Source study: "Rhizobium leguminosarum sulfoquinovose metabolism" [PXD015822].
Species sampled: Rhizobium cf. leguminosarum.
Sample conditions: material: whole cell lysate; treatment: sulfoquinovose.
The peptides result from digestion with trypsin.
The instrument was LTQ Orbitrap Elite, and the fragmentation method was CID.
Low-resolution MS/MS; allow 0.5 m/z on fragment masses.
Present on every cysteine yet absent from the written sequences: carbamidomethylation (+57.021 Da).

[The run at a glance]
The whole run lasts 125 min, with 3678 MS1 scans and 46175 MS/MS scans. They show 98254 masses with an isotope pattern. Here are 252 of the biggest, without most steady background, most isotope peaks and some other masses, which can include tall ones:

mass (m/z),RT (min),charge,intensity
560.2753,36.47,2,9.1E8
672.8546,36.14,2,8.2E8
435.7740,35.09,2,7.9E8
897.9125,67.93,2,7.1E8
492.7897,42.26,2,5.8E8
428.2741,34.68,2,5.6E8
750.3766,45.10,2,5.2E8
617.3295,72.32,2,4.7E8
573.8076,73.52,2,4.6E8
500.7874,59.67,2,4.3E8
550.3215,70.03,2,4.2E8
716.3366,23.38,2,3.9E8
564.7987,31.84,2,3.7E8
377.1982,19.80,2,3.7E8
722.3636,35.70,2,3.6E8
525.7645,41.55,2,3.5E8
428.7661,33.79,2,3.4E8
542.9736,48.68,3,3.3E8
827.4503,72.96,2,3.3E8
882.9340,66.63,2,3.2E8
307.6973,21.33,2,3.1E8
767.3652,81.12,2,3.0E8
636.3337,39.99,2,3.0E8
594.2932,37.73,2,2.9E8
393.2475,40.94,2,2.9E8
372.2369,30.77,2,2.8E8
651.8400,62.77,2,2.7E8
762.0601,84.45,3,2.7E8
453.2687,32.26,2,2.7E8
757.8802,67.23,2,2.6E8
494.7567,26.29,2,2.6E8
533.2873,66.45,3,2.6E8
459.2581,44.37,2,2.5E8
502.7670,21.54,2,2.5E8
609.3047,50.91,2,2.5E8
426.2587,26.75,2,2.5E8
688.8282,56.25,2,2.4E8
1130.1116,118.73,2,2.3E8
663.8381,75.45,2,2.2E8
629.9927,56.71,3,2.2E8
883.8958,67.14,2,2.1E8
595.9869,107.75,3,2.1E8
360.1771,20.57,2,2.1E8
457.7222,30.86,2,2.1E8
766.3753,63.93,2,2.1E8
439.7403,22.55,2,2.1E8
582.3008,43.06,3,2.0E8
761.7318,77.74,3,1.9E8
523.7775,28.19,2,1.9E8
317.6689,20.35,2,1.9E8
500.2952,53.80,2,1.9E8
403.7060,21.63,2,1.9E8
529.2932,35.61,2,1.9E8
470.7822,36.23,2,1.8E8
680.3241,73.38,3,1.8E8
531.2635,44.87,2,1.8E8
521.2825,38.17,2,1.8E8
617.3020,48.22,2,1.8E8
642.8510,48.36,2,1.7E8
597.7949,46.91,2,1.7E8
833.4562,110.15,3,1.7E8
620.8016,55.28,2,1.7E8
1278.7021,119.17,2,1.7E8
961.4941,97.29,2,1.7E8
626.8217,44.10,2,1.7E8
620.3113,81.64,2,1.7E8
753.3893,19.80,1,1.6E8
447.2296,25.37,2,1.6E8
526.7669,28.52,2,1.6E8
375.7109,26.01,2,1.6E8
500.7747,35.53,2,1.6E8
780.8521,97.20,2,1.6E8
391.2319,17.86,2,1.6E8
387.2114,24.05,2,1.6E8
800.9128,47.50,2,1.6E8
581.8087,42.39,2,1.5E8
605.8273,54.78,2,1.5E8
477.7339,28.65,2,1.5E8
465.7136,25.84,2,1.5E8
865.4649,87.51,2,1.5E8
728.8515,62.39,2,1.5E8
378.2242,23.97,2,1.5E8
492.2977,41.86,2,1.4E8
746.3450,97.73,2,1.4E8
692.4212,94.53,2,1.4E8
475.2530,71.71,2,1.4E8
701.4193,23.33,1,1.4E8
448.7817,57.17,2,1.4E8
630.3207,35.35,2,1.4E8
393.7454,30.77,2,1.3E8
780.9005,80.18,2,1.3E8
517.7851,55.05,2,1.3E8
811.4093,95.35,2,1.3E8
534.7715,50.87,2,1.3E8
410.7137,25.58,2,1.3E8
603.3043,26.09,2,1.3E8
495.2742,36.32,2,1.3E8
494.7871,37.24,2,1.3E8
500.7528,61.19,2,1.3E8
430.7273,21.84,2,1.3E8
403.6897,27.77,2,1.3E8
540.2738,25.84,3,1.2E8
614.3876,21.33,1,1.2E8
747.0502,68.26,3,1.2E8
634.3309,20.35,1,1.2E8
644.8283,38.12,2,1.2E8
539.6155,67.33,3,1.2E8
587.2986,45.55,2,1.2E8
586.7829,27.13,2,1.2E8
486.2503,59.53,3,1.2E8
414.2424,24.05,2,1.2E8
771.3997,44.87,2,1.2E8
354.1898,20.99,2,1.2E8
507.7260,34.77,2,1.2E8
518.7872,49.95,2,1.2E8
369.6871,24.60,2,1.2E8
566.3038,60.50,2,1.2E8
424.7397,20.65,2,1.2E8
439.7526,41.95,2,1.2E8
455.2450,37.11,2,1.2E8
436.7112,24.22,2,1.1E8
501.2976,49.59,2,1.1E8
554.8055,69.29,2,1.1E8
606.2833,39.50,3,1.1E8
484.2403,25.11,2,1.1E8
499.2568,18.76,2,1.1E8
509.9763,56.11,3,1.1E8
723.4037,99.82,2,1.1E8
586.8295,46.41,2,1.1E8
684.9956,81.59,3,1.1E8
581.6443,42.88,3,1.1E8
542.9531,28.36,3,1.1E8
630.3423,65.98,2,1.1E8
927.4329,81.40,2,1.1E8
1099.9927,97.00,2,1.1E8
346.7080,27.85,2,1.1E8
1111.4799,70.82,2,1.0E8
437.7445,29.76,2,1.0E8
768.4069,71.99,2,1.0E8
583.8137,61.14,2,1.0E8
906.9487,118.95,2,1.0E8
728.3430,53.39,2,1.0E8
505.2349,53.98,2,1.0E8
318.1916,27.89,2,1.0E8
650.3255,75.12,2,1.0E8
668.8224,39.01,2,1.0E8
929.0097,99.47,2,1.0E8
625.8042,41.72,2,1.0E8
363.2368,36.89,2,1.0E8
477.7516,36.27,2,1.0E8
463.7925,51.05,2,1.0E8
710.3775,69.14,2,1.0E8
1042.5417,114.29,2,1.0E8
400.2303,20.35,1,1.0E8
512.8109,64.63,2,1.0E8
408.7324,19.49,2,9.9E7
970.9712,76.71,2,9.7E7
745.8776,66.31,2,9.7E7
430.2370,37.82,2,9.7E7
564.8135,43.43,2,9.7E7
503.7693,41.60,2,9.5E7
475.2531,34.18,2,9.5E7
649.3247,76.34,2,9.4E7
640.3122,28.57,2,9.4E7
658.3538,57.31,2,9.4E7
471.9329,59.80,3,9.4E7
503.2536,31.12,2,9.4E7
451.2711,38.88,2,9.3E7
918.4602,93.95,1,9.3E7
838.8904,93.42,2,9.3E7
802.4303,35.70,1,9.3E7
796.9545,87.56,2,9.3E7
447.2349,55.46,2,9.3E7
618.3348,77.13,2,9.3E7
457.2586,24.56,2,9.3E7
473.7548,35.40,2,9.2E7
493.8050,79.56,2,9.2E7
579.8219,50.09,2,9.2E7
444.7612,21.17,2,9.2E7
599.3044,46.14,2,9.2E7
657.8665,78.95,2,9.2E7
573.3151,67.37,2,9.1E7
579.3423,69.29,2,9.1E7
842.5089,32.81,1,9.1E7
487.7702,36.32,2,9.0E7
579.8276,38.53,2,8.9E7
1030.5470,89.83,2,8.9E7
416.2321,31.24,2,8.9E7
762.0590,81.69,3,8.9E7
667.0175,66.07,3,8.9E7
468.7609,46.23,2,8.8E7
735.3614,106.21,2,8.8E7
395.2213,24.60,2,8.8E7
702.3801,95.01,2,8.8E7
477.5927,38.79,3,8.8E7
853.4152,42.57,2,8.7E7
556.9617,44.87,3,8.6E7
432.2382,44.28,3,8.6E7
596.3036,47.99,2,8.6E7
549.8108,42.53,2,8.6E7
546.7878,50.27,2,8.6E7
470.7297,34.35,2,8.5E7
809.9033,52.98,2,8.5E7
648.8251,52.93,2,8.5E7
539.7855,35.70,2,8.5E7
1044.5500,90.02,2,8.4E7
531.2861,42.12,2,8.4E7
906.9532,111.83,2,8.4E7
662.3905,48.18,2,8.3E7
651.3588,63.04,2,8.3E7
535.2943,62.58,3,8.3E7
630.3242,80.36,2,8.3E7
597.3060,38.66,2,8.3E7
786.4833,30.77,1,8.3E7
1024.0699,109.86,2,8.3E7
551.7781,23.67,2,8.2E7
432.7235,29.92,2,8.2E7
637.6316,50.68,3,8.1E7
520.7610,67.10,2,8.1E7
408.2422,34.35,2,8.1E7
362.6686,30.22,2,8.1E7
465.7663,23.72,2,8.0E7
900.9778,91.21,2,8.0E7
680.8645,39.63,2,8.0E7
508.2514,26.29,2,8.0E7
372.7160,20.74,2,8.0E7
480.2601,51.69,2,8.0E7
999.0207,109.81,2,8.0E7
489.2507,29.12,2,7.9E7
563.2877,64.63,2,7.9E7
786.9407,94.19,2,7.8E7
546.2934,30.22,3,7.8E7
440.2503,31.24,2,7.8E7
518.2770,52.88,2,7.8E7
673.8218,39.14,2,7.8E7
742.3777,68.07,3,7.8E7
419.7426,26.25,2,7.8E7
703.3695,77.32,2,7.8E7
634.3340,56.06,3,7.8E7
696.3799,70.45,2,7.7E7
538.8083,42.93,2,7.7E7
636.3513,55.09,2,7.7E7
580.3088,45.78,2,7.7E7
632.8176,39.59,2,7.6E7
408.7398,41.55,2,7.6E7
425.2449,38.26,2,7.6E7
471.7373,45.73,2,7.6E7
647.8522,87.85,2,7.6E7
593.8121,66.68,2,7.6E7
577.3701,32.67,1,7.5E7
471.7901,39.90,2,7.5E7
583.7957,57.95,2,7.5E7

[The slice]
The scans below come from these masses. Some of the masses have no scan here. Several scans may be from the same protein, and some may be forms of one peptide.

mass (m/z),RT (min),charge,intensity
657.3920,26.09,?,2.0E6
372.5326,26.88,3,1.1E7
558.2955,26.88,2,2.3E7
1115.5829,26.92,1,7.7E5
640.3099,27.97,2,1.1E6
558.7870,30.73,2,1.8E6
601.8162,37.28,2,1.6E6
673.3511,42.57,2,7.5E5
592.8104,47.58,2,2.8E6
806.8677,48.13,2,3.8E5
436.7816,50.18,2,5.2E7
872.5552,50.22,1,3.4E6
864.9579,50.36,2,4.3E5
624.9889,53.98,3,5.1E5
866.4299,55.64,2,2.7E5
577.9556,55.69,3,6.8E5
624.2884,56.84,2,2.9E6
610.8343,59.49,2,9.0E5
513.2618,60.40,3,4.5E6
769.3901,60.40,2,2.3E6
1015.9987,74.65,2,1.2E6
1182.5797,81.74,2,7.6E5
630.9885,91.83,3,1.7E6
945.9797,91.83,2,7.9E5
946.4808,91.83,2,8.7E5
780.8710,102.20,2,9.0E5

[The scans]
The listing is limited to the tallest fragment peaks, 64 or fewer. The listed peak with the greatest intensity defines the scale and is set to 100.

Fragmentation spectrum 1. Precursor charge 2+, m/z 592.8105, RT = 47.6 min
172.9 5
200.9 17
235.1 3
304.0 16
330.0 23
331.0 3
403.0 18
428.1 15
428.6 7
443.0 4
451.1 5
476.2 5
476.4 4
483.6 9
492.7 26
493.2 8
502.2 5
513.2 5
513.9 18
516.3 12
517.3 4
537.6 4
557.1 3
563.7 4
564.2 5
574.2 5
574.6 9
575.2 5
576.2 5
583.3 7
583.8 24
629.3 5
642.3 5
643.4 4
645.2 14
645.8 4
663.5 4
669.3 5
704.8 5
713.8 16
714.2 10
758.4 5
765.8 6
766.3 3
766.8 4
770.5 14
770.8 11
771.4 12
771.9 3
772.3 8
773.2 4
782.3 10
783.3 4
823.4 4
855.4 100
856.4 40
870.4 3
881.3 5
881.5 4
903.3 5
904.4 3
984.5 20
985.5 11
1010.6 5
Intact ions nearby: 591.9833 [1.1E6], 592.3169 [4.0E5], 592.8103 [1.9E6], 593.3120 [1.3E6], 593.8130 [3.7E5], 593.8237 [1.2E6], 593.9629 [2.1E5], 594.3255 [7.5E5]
Annotated peaks: 855.4: y7 | 856.4: y7 isotope | 492.7: y8++ | 583.8: precursor-H2O++ | 330.0: b3 | 984.5: y8 | 403.0: y3 | 200.9: b2 | 304.0: y2 | 428.1: y7++ | 516.3: y4 | 985.5: y8 isotope | 782.3: b7 | 669.3: b6 | 629.3: y5 | 758.4: y6 | 1010.6: b9 | 172.9: a2 | 881.3: b8 | 517.3: y4 isotope | 783.3: b7 isotope
Likeliest peptide: AEEPELLVER [high]

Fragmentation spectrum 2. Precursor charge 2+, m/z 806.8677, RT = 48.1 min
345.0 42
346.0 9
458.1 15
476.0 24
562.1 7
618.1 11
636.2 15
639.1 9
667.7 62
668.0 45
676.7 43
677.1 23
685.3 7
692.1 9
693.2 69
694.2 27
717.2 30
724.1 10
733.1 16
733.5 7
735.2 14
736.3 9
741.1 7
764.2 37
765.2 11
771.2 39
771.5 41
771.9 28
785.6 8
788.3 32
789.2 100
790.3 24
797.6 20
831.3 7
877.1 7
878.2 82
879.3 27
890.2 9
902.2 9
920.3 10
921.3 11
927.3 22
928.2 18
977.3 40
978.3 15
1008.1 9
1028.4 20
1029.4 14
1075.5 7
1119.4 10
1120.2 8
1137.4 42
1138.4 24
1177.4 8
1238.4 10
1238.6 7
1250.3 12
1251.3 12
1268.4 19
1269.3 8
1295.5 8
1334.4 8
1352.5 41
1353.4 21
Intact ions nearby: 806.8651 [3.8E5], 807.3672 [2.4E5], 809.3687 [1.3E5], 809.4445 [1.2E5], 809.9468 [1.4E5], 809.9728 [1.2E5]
Annotated peaks: 878.2: y8 | 693.2: y6 | 676.7: y13++ | 345.0: y3 | 1137.4: y10 | 1352.5: y13 | 977.3: y9 | 764.2: y7 | 717.2: b7-H2O | 879.3: y8 isotope | 694.2: y6 isotope | 476.0: y4 or b5 | 1138.4: y10 isotope | 1353.4: y13 isotope | 797.6: precursor-H2O++ | 1268.4: b12 | 733.1: y14++ | 636.2: b6 or y5 | 458.1: b5-H2O or y4-H2O | 978.3: y9 isotope | 735.2: b7 | 1250.3: b12-H2O | 1251.3: b12-H2O isotope | 618.1: b6-H2O or y5-H2O | 765.2: y7 isotope | 920.3: b9 | 1119.4: y10-H2O or b11-H2O | 1238.4: y11 | 902.2: b9-H2O | 736.3: b7 isotope | 1269.3: b12 isotope | 1295.5: y12 | 1334.4: y13-H2O | 831.3: b8-H2O
Likeliest peptide: FLGGTCVNAGCMPTK [high]

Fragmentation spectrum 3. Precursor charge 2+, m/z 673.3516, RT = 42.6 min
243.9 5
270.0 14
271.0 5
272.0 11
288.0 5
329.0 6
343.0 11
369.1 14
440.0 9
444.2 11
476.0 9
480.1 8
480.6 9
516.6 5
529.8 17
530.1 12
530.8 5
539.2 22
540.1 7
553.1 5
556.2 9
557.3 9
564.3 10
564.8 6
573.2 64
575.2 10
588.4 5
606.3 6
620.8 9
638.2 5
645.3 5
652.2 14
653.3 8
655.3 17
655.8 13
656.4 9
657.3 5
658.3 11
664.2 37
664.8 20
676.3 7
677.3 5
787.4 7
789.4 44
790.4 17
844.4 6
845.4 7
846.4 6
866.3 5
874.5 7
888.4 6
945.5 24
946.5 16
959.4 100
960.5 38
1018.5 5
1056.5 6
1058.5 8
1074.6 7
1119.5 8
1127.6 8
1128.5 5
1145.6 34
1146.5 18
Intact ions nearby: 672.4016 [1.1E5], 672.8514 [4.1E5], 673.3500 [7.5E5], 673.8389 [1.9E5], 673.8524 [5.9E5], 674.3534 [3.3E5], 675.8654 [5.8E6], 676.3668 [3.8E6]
Annotated peaks: 959.4: y9 | 573.2: y11++ | 789.4: b8 | 960.5: y9 isotope | 664.2: precursor-H2O++ | 1145.6: y11 | 539.2: y5-H2O | 1146.5: y11 isotope | 790.4: b8 isotope | 529.8: y10++ | 369.1: b4-H2O | 270.0: b3-H2O | 444.2: y4 | 272.0: y2 | 343.0: y3 | 658.3: y6 | 557.3: y5 | 480.1: y9++ | 1058.5: y10 | 1127.6: y11-H2O | 787.4: y7 | 1074.6: b11 | 540.1: y5-H2O isotope | 1056.5: b11-H2O | 844.4: y8 | 288.0: b3
Likeliest peptide: TVSVN(+0.98)GETLTAPR [high]

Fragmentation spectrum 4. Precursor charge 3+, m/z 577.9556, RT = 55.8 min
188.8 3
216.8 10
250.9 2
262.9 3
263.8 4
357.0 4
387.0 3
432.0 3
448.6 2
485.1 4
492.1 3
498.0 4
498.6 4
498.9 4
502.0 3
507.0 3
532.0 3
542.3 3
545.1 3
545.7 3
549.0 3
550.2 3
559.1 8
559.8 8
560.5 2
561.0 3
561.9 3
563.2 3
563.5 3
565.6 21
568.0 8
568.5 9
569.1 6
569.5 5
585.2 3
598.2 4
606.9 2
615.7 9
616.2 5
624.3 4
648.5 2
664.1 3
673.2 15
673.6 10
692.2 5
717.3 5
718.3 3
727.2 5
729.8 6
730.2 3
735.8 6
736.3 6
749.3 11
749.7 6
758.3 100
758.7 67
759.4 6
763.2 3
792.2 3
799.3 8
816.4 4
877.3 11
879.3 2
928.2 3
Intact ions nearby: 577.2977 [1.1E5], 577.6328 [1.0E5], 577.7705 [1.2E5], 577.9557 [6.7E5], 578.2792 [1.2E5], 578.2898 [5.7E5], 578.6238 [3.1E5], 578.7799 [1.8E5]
Annotated peaks: 758.7: y15++ | 673.2: y13++ | 615.7: y12++ | 559.1: y11++
Likeliest peptide: SEGIDIHTGASDIAFAK [high]

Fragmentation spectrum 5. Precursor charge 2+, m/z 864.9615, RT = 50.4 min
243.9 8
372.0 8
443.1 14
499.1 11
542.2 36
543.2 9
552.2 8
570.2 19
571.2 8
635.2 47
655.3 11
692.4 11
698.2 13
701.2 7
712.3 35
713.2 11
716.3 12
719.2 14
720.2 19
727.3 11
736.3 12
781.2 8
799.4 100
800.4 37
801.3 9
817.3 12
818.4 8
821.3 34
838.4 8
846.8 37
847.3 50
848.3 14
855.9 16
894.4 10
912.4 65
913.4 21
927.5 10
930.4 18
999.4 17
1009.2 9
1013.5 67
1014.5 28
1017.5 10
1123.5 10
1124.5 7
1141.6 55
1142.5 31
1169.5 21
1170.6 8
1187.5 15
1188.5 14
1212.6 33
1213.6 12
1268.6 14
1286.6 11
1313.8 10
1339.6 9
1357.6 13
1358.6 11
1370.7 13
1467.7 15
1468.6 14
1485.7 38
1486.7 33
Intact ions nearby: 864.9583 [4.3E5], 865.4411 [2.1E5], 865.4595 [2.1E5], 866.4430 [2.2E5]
Annotated peaks: 799.4: y8 | 1013.5: y10 | 912.4: y9 | 1141.6: y11 | 1485.7: b16 | 800.4: y8 isotope | 542.2: y5 | 712.3: y7 | 1486.7: b16 isotope | 1212.6: y12 | 1142.5: y11 isotope | 1014.5: y10 isotope | 1169.5: b13-H2O | 913.4: y9 isotope | 570.2: b7-H2O | 930.4: b10 | 999.4: b11-H2O | 855.9: precursor-H2O++ | 1467.7: b16-H2O | 1187.5: b13 | 443.1: y4 | 1268.6: b14-H2O | 1188.5: b13 isotope | 1370.7: y14 | 698.2: b8-H2O | 1357.6: b15 | 736.3: y15++ | 1213.6: y12 isotope | 817.3: b9 | 716.3: b8 | 655.3: y6 | 713.2: y7 isotope | 1286.6: b14 | 1358.6: b15 isotope | 499.1: b6-H2O | 1017.5: b11 | 894.4: y9-H2O | 1313.8: y13 | 1123.5: y11-H2O | 1339.6: b15-H2O | 543.2: y5 isotope | 1170.6: b13-H2O isotope | 372.0: y3 | 818.4: b9 isotope | 781.2: y8-H2O | 243.9: y2 | 571.2: b7-H2O isotope
Likeliest peptide: AGETGTAQTISGIVAQPK [high]

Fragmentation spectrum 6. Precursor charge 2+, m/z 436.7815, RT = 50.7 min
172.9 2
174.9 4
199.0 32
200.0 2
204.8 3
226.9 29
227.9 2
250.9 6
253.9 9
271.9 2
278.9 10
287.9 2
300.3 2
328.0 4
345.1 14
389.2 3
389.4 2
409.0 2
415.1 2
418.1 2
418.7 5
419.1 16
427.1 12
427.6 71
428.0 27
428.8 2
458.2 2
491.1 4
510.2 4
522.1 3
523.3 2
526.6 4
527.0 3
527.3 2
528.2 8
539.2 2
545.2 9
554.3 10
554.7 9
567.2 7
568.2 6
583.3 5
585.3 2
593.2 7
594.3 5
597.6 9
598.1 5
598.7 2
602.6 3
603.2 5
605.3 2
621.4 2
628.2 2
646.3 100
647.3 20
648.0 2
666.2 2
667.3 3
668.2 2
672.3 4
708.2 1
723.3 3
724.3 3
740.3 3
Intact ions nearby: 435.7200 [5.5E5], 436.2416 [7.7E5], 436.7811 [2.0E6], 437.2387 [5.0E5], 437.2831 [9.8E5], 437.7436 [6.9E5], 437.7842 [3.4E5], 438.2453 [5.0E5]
Annotated peaks: 646.3: y6 | 427.6: precursor-H2O++ | 199.0: a2 | 226.9: b2 | 647.3: y6 isotope | 345.1: y3 | 545.2: y5 | 567.2: b6-H2O | 174.9: y1 | 510.2: b5-H2O | 458.2: y4 | 585.3: b6 | 527.3: y5-H2O
Likeliest peptide: LITSLGIR [high]

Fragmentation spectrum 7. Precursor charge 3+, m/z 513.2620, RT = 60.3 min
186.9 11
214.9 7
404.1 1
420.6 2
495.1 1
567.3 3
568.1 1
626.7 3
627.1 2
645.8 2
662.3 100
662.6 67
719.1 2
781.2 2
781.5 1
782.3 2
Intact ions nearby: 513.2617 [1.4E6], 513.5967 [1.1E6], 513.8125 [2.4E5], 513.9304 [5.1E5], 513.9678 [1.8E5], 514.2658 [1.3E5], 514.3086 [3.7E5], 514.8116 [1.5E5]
Annotated peaks: 662.3: y12++ | 186.9: a2 | 214.9: b2 | 626.7: y11++ | 567.3: y5 | 781.2: y7 | 568.1: y5 isotope
Likeliest peptide: TIADDIKDVYGEAK [fairly high]

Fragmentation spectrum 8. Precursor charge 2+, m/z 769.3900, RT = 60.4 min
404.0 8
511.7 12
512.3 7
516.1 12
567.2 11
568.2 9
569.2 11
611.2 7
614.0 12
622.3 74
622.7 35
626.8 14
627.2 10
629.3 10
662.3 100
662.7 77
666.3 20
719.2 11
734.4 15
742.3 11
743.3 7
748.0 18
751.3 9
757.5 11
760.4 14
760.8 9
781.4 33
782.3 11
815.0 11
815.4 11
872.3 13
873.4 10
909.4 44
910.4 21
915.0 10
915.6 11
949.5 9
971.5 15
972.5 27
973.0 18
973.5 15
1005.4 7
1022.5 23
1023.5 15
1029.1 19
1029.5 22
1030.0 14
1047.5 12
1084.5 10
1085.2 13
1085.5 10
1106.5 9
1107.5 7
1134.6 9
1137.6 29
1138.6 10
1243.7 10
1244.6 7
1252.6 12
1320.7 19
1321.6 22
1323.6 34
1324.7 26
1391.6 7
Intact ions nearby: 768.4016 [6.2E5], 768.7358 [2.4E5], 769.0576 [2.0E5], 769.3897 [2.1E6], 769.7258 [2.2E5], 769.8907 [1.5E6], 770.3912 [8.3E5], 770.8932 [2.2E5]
Same neutral mass as scan 7, in a different charge state and at about the same time. Shared peaks include scan 7's y5, y7, y11++ and y12++.
Annotated peaks: 662.3: y12++ | 909.4: y8 | 1323.6: y12 | 781.4: y7 | 1137.6: y10 | 1324.7: y12 isotope | 1022.5: y9 | 910.4: y8 isotope | 666.3: y6 | 1320.7: b12 | 1023.5: y9 isotope | 971.5: b9 | 760.4: precursor-H2O++ | 626.8: y11++ | 872.3: b8 | 1252.6: y11 | 516.1: b5 | 782.3: y7 isotope | 567.2: y5 | 757.5: b7 | 629.3: b6 | 1138.6: y10 isotope | 1134.6: b10 | 404.0: y4 | 611.2: b6-H2O | 1391.6: b13 | 1005.4: y9-NH3
Likeliest peptide: TIADDIKDVYGEAK [high]

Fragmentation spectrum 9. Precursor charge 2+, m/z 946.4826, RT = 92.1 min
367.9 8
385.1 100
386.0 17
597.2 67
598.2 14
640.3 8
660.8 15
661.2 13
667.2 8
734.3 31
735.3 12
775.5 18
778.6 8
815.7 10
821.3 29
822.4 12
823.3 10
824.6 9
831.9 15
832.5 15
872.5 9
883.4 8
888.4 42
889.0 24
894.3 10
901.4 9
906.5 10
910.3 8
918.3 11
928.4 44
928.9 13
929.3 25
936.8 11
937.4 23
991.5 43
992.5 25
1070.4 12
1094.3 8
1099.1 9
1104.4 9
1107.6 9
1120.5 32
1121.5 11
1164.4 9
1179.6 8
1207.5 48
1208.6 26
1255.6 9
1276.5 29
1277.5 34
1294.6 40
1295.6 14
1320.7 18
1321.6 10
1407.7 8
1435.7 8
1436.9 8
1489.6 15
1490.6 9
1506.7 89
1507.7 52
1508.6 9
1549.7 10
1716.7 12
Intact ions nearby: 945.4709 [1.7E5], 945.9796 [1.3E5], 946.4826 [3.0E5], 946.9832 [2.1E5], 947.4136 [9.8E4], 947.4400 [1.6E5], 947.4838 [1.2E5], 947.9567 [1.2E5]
Annotated peaks: 385.1: y3 | 1506.7: b14 | 597.2: y5 | 1507.7: b14 isotope | 1207.5: y11 | 991.5: y9 | 888.4: y16++ | 1294.6: b12 | 1277.5: b12-NH3 | 1120.5: y10 | 734.3: y6 | 1276.5: b12-H2O | 821.3: y7 | 1208.6: y11 isotope | 992.5: y9 isotope | 1320.7: y12 | 775.5: y14++ | 386.0: y3 isotope | 660.8: y12++ | 1489.6: b14-NH3 | 831.9: y15++ | 598.2: y5 isotope | 1295.6: b12 isotope | 1070.4: b10 | 735.3: y6 isotope | 1716.7: b16 | 822.4: y7 isotope | 936.8: precursor-H2O++ | 1121.5: y10 isotope | 1321.6: y12 isotope | 1549.7: y14 | 1490.6: b14-NH3 isotope | 1435.7: y13 | 883.4: b8-NH3 | 667.2: b6-NH3 | 1436.9: y13 isotope
Likeliest peptide: DLLNDLSEGLSHPDPIR with an M+1 precursor [high]

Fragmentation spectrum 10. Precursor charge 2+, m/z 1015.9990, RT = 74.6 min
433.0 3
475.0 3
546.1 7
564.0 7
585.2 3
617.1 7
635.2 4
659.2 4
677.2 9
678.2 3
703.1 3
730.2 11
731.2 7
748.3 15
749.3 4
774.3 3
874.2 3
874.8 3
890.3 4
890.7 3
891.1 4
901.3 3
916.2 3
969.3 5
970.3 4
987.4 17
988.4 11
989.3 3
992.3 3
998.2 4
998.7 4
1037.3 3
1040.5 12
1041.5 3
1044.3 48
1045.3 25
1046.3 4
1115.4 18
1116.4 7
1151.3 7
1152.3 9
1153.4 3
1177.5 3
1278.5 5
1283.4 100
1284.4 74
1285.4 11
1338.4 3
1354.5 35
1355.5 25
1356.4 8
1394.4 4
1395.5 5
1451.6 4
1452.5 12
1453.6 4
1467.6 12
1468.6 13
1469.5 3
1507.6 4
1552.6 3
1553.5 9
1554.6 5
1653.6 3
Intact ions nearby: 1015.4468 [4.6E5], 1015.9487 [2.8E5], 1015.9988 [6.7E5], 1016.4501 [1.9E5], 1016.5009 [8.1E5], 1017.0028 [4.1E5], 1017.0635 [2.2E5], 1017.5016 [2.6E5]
Annotated peaks: no assignments
Likeliest peptide: not identified

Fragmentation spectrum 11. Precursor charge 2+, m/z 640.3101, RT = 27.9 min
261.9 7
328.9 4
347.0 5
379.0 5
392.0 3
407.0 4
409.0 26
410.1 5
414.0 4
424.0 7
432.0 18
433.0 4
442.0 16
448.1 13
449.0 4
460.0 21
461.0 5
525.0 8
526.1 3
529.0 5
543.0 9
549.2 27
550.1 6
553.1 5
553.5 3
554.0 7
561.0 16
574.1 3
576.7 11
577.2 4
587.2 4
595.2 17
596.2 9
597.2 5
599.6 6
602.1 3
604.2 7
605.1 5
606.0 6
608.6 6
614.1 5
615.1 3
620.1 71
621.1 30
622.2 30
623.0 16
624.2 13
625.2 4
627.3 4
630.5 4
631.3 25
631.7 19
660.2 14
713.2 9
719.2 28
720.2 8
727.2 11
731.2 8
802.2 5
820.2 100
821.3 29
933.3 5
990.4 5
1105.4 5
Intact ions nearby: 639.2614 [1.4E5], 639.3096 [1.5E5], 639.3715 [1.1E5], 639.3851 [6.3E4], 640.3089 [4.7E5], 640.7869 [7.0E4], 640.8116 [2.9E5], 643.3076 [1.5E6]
Annotated peaks: 820.2: y8 | 620.1: y6 | 621.1: y6 isotope | 821.3: y8 isotope | 719.2: y7 | 549.2: y5 | 631.3: precursor-H2O++ | 460.0: b5 | 432.0: a5 | 561.0: b6 | 442.0: b5-H2O | 660.2: b7 | 448.1: y4 | 543.0: b6-H2O | 713.2: b8-H2O | 731.2: b8 | 720.2: y7 isotope | 261.9: a3 | 550.1: y5 isotope | 990.4: y10 | 461.0: b5 isotope | 347.0: b4 | 933.3: y9 | 802.2: y8-H2O | 449.0: y4 isotope | 328.9: b4-H2O | 602.1: y6-H2O
Likeliest peptide: SSDGITVATDSAR [high]

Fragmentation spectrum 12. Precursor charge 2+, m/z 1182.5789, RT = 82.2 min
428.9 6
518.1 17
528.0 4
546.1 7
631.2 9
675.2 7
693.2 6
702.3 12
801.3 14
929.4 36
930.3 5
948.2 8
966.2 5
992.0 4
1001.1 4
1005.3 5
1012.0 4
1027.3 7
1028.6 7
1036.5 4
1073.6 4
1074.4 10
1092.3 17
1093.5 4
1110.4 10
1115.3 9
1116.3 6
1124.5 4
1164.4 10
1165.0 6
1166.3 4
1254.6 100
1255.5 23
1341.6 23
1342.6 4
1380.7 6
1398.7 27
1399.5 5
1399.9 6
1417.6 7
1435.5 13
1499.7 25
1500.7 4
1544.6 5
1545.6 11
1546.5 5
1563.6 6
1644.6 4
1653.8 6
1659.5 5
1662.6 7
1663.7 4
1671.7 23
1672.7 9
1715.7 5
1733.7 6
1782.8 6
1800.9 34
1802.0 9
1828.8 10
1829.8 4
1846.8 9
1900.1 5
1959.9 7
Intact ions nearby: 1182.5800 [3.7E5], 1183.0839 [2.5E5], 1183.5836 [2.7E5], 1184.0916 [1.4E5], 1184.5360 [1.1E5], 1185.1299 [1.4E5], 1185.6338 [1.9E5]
Annotated peaks: 1254.6: y11 | 929.4: y8 | 1800.9: y17 | 1398.7: y13 | 1499.7: y14 | 1341.6: y12 | 1671.7: y16 | 1255.5: y11 isotope | 518.1: y4 | 1092.3: b11-H2O | 801.3: y7 | 1435.5: b14 | 702.3: y6 | 1545.6: b15-H2O | 1828.8: b18-H2O | 1110.4: b11 | 1672.7: y16 isotope | 1846.8: b18 | 631.2: y5 | 1802.0: y17 isotope | 948.2: b9-H2O | 1959.9: b19 | 546.1: b5-H2O | 1417.6: b14-H2O | 1028.6: y9 | 1662.6: b16 | 675.2: b6-H2O | 1653.8: y16-H2O | 1782.8: y17-H2O | 693.2: b6 | 1733.7: b17 | 1563.6: b15 | 1380.7: y13-H2O | 1005.3: b10-H2O | 930.3: y8 isotope | 1715.7: b17-H2O | 966.2: b9 | 1001.1: y19++ | 1644.6: b16-H2O | 1036.5: y20++ | 1500.7: y14 isotope | 1342.6: y12 isotope | 1093.5: b11-H2O isotope | 992.0: y19-H2O++ | 1663.7: b16 isotope
Likeliest peptide: EYATVEGDTGSPEVQVAILTER [high]

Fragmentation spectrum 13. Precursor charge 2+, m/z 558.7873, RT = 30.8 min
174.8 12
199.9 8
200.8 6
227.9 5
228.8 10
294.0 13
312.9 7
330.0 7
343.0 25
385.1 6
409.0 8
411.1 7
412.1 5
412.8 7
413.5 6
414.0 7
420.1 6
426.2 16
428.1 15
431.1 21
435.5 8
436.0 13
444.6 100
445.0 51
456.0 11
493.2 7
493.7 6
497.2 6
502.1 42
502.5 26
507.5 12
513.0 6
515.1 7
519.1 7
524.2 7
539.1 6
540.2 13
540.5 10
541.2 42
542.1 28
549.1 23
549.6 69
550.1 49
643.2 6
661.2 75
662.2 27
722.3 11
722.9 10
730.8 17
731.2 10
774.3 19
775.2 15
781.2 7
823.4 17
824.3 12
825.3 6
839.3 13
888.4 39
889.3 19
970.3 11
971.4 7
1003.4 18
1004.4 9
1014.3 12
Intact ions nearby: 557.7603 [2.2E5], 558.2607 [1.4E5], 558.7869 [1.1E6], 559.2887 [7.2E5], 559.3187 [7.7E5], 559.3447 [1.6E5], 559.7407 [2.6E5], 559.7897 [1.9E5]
Annotated peaks: 444.6: y7++ | 661.2: y5 | 549.6: precursor-H2O++ | 502.1: y8++ | 888.4: y7 | 662.2: y5 isotope | 343.0: b3 | 431.1: y3 | 889.3: y7 isotope | 774.3: y6 | 1003.4: y8 | 823.4: b7 | 540.2: b5-NH3 | 294.0: y2 | 970.3: b8 | 456.0: b4 | 1004.4: y8 isotope | 493.2: y8-H2O++ | 971.4: b8 isotope | 643.2: y5-H2O | 539.1: b5-H2O
Likeliest peptide: IN(+0.98)NLTEHFK [fairly high]

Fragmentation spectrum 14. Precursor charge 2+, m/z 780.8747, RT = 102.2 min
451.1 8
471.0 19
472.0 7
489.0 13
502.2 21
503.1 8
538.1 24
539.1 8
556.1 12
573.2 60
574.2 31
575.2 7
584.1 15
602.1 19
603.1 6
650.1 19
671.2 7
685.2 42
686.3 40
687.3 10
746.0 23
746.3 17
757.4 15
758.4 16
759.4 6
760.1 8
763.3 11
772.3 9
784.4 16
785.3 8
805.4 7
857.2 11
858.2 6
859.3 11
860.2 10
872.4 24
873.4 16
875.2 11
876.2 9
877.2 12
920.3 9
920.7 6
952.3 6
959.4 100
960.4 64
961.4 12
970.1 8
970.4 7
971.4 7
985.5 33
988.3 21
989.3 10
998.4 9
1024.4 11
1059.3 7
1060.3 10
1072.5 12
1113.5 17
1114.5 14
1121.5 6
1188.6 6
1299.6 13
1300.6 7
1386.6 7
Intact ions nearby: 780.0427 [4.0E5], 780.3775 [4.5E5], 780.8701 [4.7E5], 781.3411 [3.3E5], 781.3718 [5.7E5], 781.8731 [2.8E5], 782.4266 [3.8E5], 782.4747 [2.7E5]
Annotated peaks: 959.4: y9 | 960.4: y9 isotope | 573.2: y5 | 872.4: y8 | 988.3: b9 | 502.2: y4 | 602.1: b5 | 471.0: b4-H2O | 873.4: y8 isotope | 584.1: b5-H2O | 757.4: y7 | 489.0: b4 | 1299.6: y12-NH3 | 556.1: y5-NH3 | 1072.5: y10 | 875.2: b8 | 857.2: b8-H2O | 989.3: b9 isotope | 503.1: y4 isotope | 1386.6: b13 | 671.2: b6-H2O | 1059.3: b10 | 970.4: b9-H2O | 1300.6: y12-NH3 isotope | 603.1: b5 isotope
Likeliest peptide: EDEDISDAIADVLR [high]

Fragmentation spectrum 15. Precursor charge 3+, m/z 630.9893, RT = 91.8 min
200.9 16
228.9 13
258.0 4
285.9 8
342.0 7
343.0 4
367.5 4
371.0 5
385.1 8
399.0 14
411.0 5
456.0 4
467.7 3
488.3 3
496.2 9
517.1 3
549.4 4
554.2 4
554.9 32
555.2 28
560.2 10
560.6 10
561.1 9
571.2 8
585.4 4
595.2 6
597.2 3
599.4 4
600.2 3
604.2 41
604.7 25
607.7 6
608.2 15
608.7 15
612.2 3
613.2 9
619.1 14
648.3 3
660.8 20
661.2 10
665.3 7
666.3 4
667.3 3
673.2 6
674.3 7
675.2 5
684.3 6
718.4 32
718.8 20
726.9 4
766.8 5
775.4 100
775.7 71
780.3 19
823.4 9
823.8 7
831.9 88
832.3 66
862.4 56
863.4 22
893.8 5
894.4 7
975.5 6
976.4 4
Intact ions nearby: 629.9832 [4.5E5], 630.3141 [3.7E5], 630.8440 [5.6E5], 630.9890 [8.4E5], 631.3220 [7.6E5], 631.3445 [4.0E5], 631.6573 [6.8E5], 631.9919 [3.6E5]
Annotated peaks: 775.4: y14++ | 831.9: y15++ | 604.2: y11++ | 718.4: y13++ | 554.9: y15+++ | 660.8: y12++ | 228.9: b4++ or b2 | 560.6: y10++ | 496.2: y9++ | 385.1: y3 | 571.2: b5 | 684.3: b6
Likeliest peptide: DLLNDLSEGLSHPDPIR [high]

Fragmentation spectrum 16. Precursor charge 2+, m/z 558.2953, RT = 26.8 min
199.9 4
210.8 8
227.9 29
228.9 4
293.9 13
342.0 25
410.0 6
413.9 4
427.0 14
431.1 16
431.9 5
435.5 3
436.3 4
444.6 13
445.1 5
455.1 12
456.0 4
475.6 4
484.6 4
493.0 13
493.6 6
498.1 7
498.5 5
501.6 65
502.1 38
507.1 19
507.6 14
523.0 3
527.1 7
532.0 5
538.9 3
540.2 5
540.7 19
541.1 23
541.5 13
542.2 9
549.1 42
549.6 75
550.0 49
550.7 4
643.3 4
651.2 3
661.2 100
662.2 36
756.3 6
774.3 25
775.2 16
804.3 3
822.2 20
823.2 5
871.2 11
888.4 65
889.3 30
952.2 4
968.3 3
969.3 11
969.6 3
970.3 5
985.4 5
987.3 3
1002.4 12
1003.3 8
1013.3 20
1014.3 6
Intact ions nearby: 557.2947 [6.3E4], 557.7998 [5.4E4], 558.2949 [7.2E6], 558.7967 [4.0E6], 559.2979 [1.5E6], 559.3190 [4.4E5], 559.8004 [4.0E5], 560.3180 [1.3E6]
Relative to scan 13, the neutral mass is about 0.98 Da lighter. Shared peaks include that scan's y2, y3, y5, y6, y7 and y7++.
Annotated peaks: 661.2: y5 | 549.6: precursor-H2O++ | 888.4: y7 | 501.6: y8++ | 550.0: precursor-NH3++ | 662.2: y5 isotope | 889.3: y7 isotope | 227.9: b2 | 774.3: y6 | 342.0: b3 | 822.2: b7 | 775.2: y6 isotope | 431.1: y3 | 444.6: y7++ | 293.9: y2 | 1002.4: y8 | 455.1: b4 | 871.2: y7-NH3 | 969.3: b8 | 1003.3: y8 isotope | 210.8: b2-NH3 | 756.3: y6-H2O | 985.4: y8-NH3 | 431.9: y3 isotope | 823.2: b7 isotope | 456.0: b4 isotope | 199.9: a2 | 952.2: b8-NH3 | 804.3: b7-H2O
Likeliest peptide: INNLTEHFK [high]

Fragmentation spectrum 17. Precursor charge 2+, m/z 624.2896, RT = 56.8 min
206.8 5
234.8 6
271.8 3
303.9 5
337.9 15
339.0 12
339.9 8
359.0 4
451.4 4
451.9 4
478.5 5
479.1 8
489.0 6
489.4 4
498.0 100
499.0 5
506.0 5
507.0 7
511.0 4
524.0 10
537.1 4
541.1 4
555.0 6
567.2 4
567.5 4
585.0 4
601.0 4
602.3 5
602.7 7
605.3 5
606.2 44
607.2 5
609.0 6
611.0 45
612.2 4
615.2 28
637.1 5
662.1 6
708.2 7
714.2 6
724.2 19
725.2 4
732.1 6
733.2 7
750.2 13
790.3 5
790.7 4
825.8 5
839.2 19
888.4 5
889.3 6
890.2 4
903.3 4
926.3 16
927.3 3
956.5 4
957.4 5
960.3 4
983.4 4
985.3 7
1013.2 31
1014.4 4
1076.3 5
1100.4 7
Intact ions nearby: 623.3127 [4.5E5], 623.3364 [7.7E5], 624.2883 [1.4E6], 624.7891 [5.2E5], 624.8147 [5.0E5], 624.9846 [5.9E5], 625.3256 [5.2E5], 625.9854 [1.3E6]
Annotated peaks: 498.0: y3 | 611.0: y4 | 1013.2: y8 | 615.2: precursor-H2O++ | 839.2: y6 | 724.2: y5 | 926.3: y7 | 337.9: y2 | 750.2: b7 | 524.0: b5 | 1100.4: y9 | 732.1: b7-H2O | 303.9: b3-H2O | 506.0: b5-H2O | 206.8: a2 | 637.1: b6 | 499.0: y3 isotope | 1014.4: y8 isotope | 725.2: y5 isotope | 612.2: y4 isotope | 927.3: y7 isotope
Likeliest peptide: FSSSDLICYR [high]

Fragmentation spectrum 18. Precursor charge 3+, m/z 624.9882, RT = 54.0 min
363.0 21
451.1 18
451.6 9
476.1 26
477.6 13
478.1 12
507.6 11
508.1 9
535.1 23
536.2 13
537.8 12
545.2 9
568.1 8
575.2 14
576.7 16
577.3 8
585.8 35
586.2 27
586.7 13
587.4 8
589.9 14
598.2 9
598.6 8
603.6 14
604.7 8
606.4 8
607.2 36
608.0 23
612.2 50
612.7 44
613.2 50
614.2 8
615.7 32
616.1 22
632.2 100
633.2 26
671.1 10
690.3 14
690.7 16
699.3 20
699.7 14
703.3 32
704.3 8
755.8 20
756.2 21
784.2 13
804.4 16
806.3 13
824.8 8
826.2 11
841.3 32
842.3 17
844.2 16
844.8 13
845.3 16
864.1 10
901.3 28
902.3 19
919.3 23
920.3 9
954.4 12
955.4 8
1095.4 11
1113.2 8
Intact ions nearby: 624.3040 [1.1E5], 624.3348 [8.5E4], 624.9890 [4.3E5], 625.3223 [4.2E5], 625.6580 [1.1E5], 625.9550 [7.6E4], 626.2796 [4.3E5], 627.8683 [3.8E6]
Annotated peaks: 632.2: y6 | 612.2: b12-H2O++ | 585.8: b11++ | 703.3: y7 | 841.3: b8 | 476.1: y4 | 633.2: y6 isotope | 535.1: b10++ | 919.3: y9 | 363.0: y3 | 755.8: b15++ | 699.3: b14++ | 842.3: b8 isotope | 804.4: y8 | 690.3: b14-H2O++ | 575.2: y5 | 477.6: b9++ | 784.2: b7 | 806.3: b16++ | 954.4: b9 | 671.1: b6 | 864.1: b17++ or y17-H2O++ | 920.3: y9 isotope | 545.2: y11++ | 824.8: y16++ | 704.3: y7 isotope | 955.4: b9 isotope
Likeliest peptide: KPNTDDLGLDTAGVITDK [high]

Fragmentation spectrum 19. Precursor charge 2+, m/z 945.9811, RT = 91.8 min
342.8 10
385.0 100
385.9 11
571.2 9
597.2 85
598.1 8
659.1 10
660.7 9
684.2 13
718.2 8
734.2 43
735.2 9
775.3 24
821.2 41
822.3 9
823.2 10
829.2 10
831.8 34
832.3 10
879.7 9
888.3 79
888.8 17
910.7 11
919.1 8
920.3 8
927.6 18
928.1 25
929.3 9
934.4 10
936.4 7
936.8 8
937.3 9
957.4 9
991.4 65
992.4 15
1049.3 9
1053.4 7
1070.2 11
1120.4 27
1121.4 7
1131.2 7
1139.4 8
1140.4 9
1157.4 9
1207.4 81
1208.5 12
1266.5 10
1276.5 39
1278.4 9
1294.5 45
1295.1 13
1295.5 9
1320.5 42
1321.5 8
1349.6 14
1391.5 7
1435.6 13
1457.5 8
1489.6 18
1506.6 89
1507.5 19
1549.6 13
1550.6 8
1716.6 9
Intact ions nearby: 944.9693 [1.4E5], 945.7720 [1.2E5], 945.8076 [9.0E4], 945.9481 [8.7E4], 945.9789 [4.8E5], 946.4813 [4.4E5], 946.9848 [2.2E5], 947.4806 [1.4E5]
Same neutral mass as scan 15, in a different charge state and at about the same time. The peaks in common include that scan's b5, b6, y3, y12++, y13++, y14++ and y15++.
Annotated peaks: 385.0: y3 | 1506.6: b14 | 597.2: y5 | 1207.4: y11 | 888.3: y16++ | 991.4: y9 | 1294.5: b12 | 734.2: y6 | 1320.5: y12 | 821.2: y7 | 1276.5: b12-H2O | 831.8: y15++ | 1120.4: y10 | 775.3: y14++ | 1507.5: b14 isotope | 1489.6: b14-NH3 | 992.4: y9 isotope | 1549.6: y14 | 684.2: b6 | 1435.6: y13 | 1208.5: y11 isotope | 385.9: y3 isotope | 1070.2: b10 | 1266.5: a12 | 934.4: y8 | 822.3: y7 isotope | 571.2: b5 | 1716.6: b16 | 1157.4: b11 | 957.4: b9 | 735.2: y6 isotope | 660.7: y12++ | 1140.4: b11-NH3 | 936.8: precursor-H2O++ | 1321.5: y12 isotope | 598.1: y5 isotope | 718.2: y13++ | 1139.4: b11-H2O | 1550.6: y14 isotope | 1053.4: b10-NH3 | 1121.4: y10 isotope | 1391.5: b13
Likeliest peptide: DLLNDLSEGLSHPDPIR [high]

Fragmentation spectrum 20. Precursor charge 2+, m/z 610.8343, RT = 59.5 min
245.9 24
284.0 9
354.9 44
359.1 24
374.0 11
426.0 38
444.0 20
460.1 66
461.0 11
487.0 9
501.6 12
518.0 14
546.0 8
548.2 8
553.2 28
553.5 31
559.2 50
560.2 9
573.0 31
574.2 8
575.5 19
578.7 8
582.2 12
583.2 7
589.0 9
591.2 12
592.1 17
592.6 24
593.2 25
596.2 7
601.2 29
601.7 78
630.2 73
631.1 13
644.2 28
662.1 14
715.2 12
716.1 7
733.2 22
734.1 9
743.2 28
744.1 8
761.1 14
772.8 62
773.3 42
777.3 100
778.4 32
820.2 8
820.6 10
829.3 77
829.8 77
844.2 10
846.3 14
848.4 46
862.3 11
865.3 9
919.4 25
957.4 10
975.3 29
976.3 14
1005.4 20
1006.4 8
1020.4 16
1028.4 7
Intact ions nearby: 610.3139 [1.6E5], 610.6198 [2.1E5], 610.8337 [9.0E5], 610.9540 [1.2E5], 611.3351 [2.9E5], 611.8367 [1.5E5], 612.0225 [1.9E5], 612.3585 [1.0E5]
Annotated peaks: 777.3: y7 | 601.7: precursor-H2O++ | 630.2: y6 | 460.1: y4 | 559.2: y5 | 848.4: y8 | 426.0: b5-H2O | 778.4: y7 isotope | 975.3: b10 | 644.2: b7-H2O | 743.2: b8-H2O | 919.4: y9 | 359.1: y3 | 444.0: b5 | 1020.4: y10 | 976.3: b10 isotope | 662.1: b7 | 761.1: b8 | 631.1: y6 isotope | 591.2: b6 | 461.0: y4 isotope | 862.3: b9 | 844.2: b9-H2O | 957.4: b10-H2O | 560.2: y5 isotope | 284.0: b3-H2O | 744.1: b8-H2O isotope | 546.0: y11++ | 1028.4: b11-H2O
Likeliest peptide: EATAAFAVTLAR [high]

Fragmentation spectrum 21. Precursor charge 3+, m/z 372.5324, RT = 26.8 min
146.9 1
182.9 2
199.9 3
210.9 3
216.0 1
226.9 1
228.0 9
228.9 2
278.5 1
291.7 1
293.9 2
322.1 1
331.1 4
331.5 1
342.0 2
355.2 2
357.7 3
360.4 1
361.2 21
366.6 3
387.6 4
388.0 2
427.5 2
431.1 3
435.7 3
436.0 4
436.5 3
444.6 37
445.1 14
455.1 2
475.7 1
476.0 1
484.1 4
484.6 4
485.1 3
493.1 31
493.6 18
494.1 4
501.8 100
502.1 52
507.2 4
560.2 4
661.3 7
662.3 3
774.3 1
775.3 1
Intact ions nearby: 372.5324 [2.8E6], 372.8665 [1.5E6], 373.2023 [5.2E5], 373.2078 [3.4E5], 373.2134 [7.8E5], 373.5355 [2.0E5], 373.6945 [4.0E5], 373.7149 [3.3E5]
The same neutral mass as scan 16, at another charge and at about the same time. Shared peaks include scan 16's b3, b4, y3, y5, y7++ and y8++.
Annotated peaks: 501.8: y8++ | 444.6: y7++ | 493.6: y8-NH3++ | 228.0: b2 or b4++ | 661.3: y5 | 387.6: y6++ | 331.1: y5++ | 560.2: y4 | 435.7: y7-H2O++ | 431.1: y3 | 662.3: y5 isotope | 366.6: precursor-H2O+++ | 342.0: b3 | 455.1: b4
Likeliest peptide: INNLTEHFK [high]

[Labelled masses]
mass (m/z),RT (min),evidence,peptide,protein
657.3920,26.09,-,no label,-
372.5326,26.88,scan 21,INNLTEHFK,rpsO
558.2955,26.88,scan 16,INNLTEHFK,rpsO
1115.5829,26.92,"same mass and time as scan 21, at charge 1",INNLTEHFK,rpsO
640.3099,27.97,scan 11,SSDGITVATDSAR,FAD-containing oxidoreductase (A0A7Y2R0K2)
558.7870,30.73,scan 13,IN(+0.98)NLTEHFK,rpsO
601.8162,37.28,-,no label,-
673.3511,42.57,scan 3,TVSVN(+0.98)GETLTAPR,FAD-containing oxidoreductase (A0A7Y2R0K2)
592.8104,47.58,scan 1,AEEPELLVER,ATPase (A0A179BTB8)
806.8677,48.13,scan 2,FLGGTCVNAGCMPTK,FAD-containing oxidoreductase (A0A7Y2R0K2)
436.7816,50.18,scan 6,LITSLGIR,a variant or close relative of rpsO
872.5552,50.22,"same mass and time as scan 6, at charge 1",LITSLGIR,a variant or close relative of rpsO
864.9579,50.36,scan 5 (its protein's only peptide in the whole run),AGETGTAQTISGIVAQPK,Gfo/Idh/MocA family oxidoreductase (A0A7Y2W3M9) (rests on one peptide)
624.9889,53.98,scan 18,KPNTDDLGLDTAGVITDK,FAD-containing oxidoreductase (A0A7Y2R0K2)
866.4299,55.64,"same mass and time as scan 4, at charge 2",SEGIDIHTGASDIAFAK,FAD-containing oxidoreductase (A0A7Y2R0K2)
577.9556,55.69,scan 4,SEGIDIHTGASDIAFAK,FAD-containing oxidoreductase (A0A7Y2R0K2)
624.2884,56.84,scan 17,FSSSDLICYR,ATPase (A0A179BTB8)
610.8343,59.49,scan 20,EATAAFAVTLAR,ATPase (A0A179BTB8)
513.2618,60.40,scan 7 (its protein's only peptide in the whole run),TIADDIKDVYGEAK,UPF0335 protein A4A59_14620 (A0A154ILD6) (rests on one peptide)
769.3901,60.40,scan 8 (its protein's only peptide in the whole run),TIADDIKDVYGEAK,UPF0335 protein A4A59_14620 (A0A154ILD6) (rests on one peptide)
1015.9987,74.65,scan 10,no label,-
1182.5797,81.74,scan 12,EYATVEGDTGSPEVQVAILTER,rpsO
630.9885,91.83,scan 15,DLLNDLSEGLSHPDPIR,ATPase (A0A179BTB8)
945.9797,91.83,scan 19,DLLNDLSEGLSHPDPIR,ATPase (A0A179BTB8)
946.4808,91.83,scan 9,DLLNDLSEGLSHPDPIR with an M+1 precursor,ATPase (A0A179BTB8)
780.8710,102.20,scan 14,EDEDISDAIADVLR,FAD-containing oxidoreductase (A0A7Y2R0K2)

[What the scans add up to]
- Scans 1, 9, 15, 17, 19 and 20: 4 peptides of ATPase (A4U53_19020, A0A179BTB8, Rhizobium leguminosarum). These scans cover residues 3-19, 117-136 and 170-181 of its 261 residues.
- Scans 2, 3, 4, 11, 14 and 18: 6 peptides of FAD-containing oxidoreductase (HLI17_01745, A0A7Y2R0K2, Rhizobium laguerreae). These scans cover residues 36-50, 122-134, 208-251 and 264-281 of its 453 residues.
- Scans 6, 12, 13, 16 and 21: 3 peptides of Small ribosomal subunit protein uS15 (rpsO, B5ZW25, Rhizobium leguminosarum) or of its close relatives.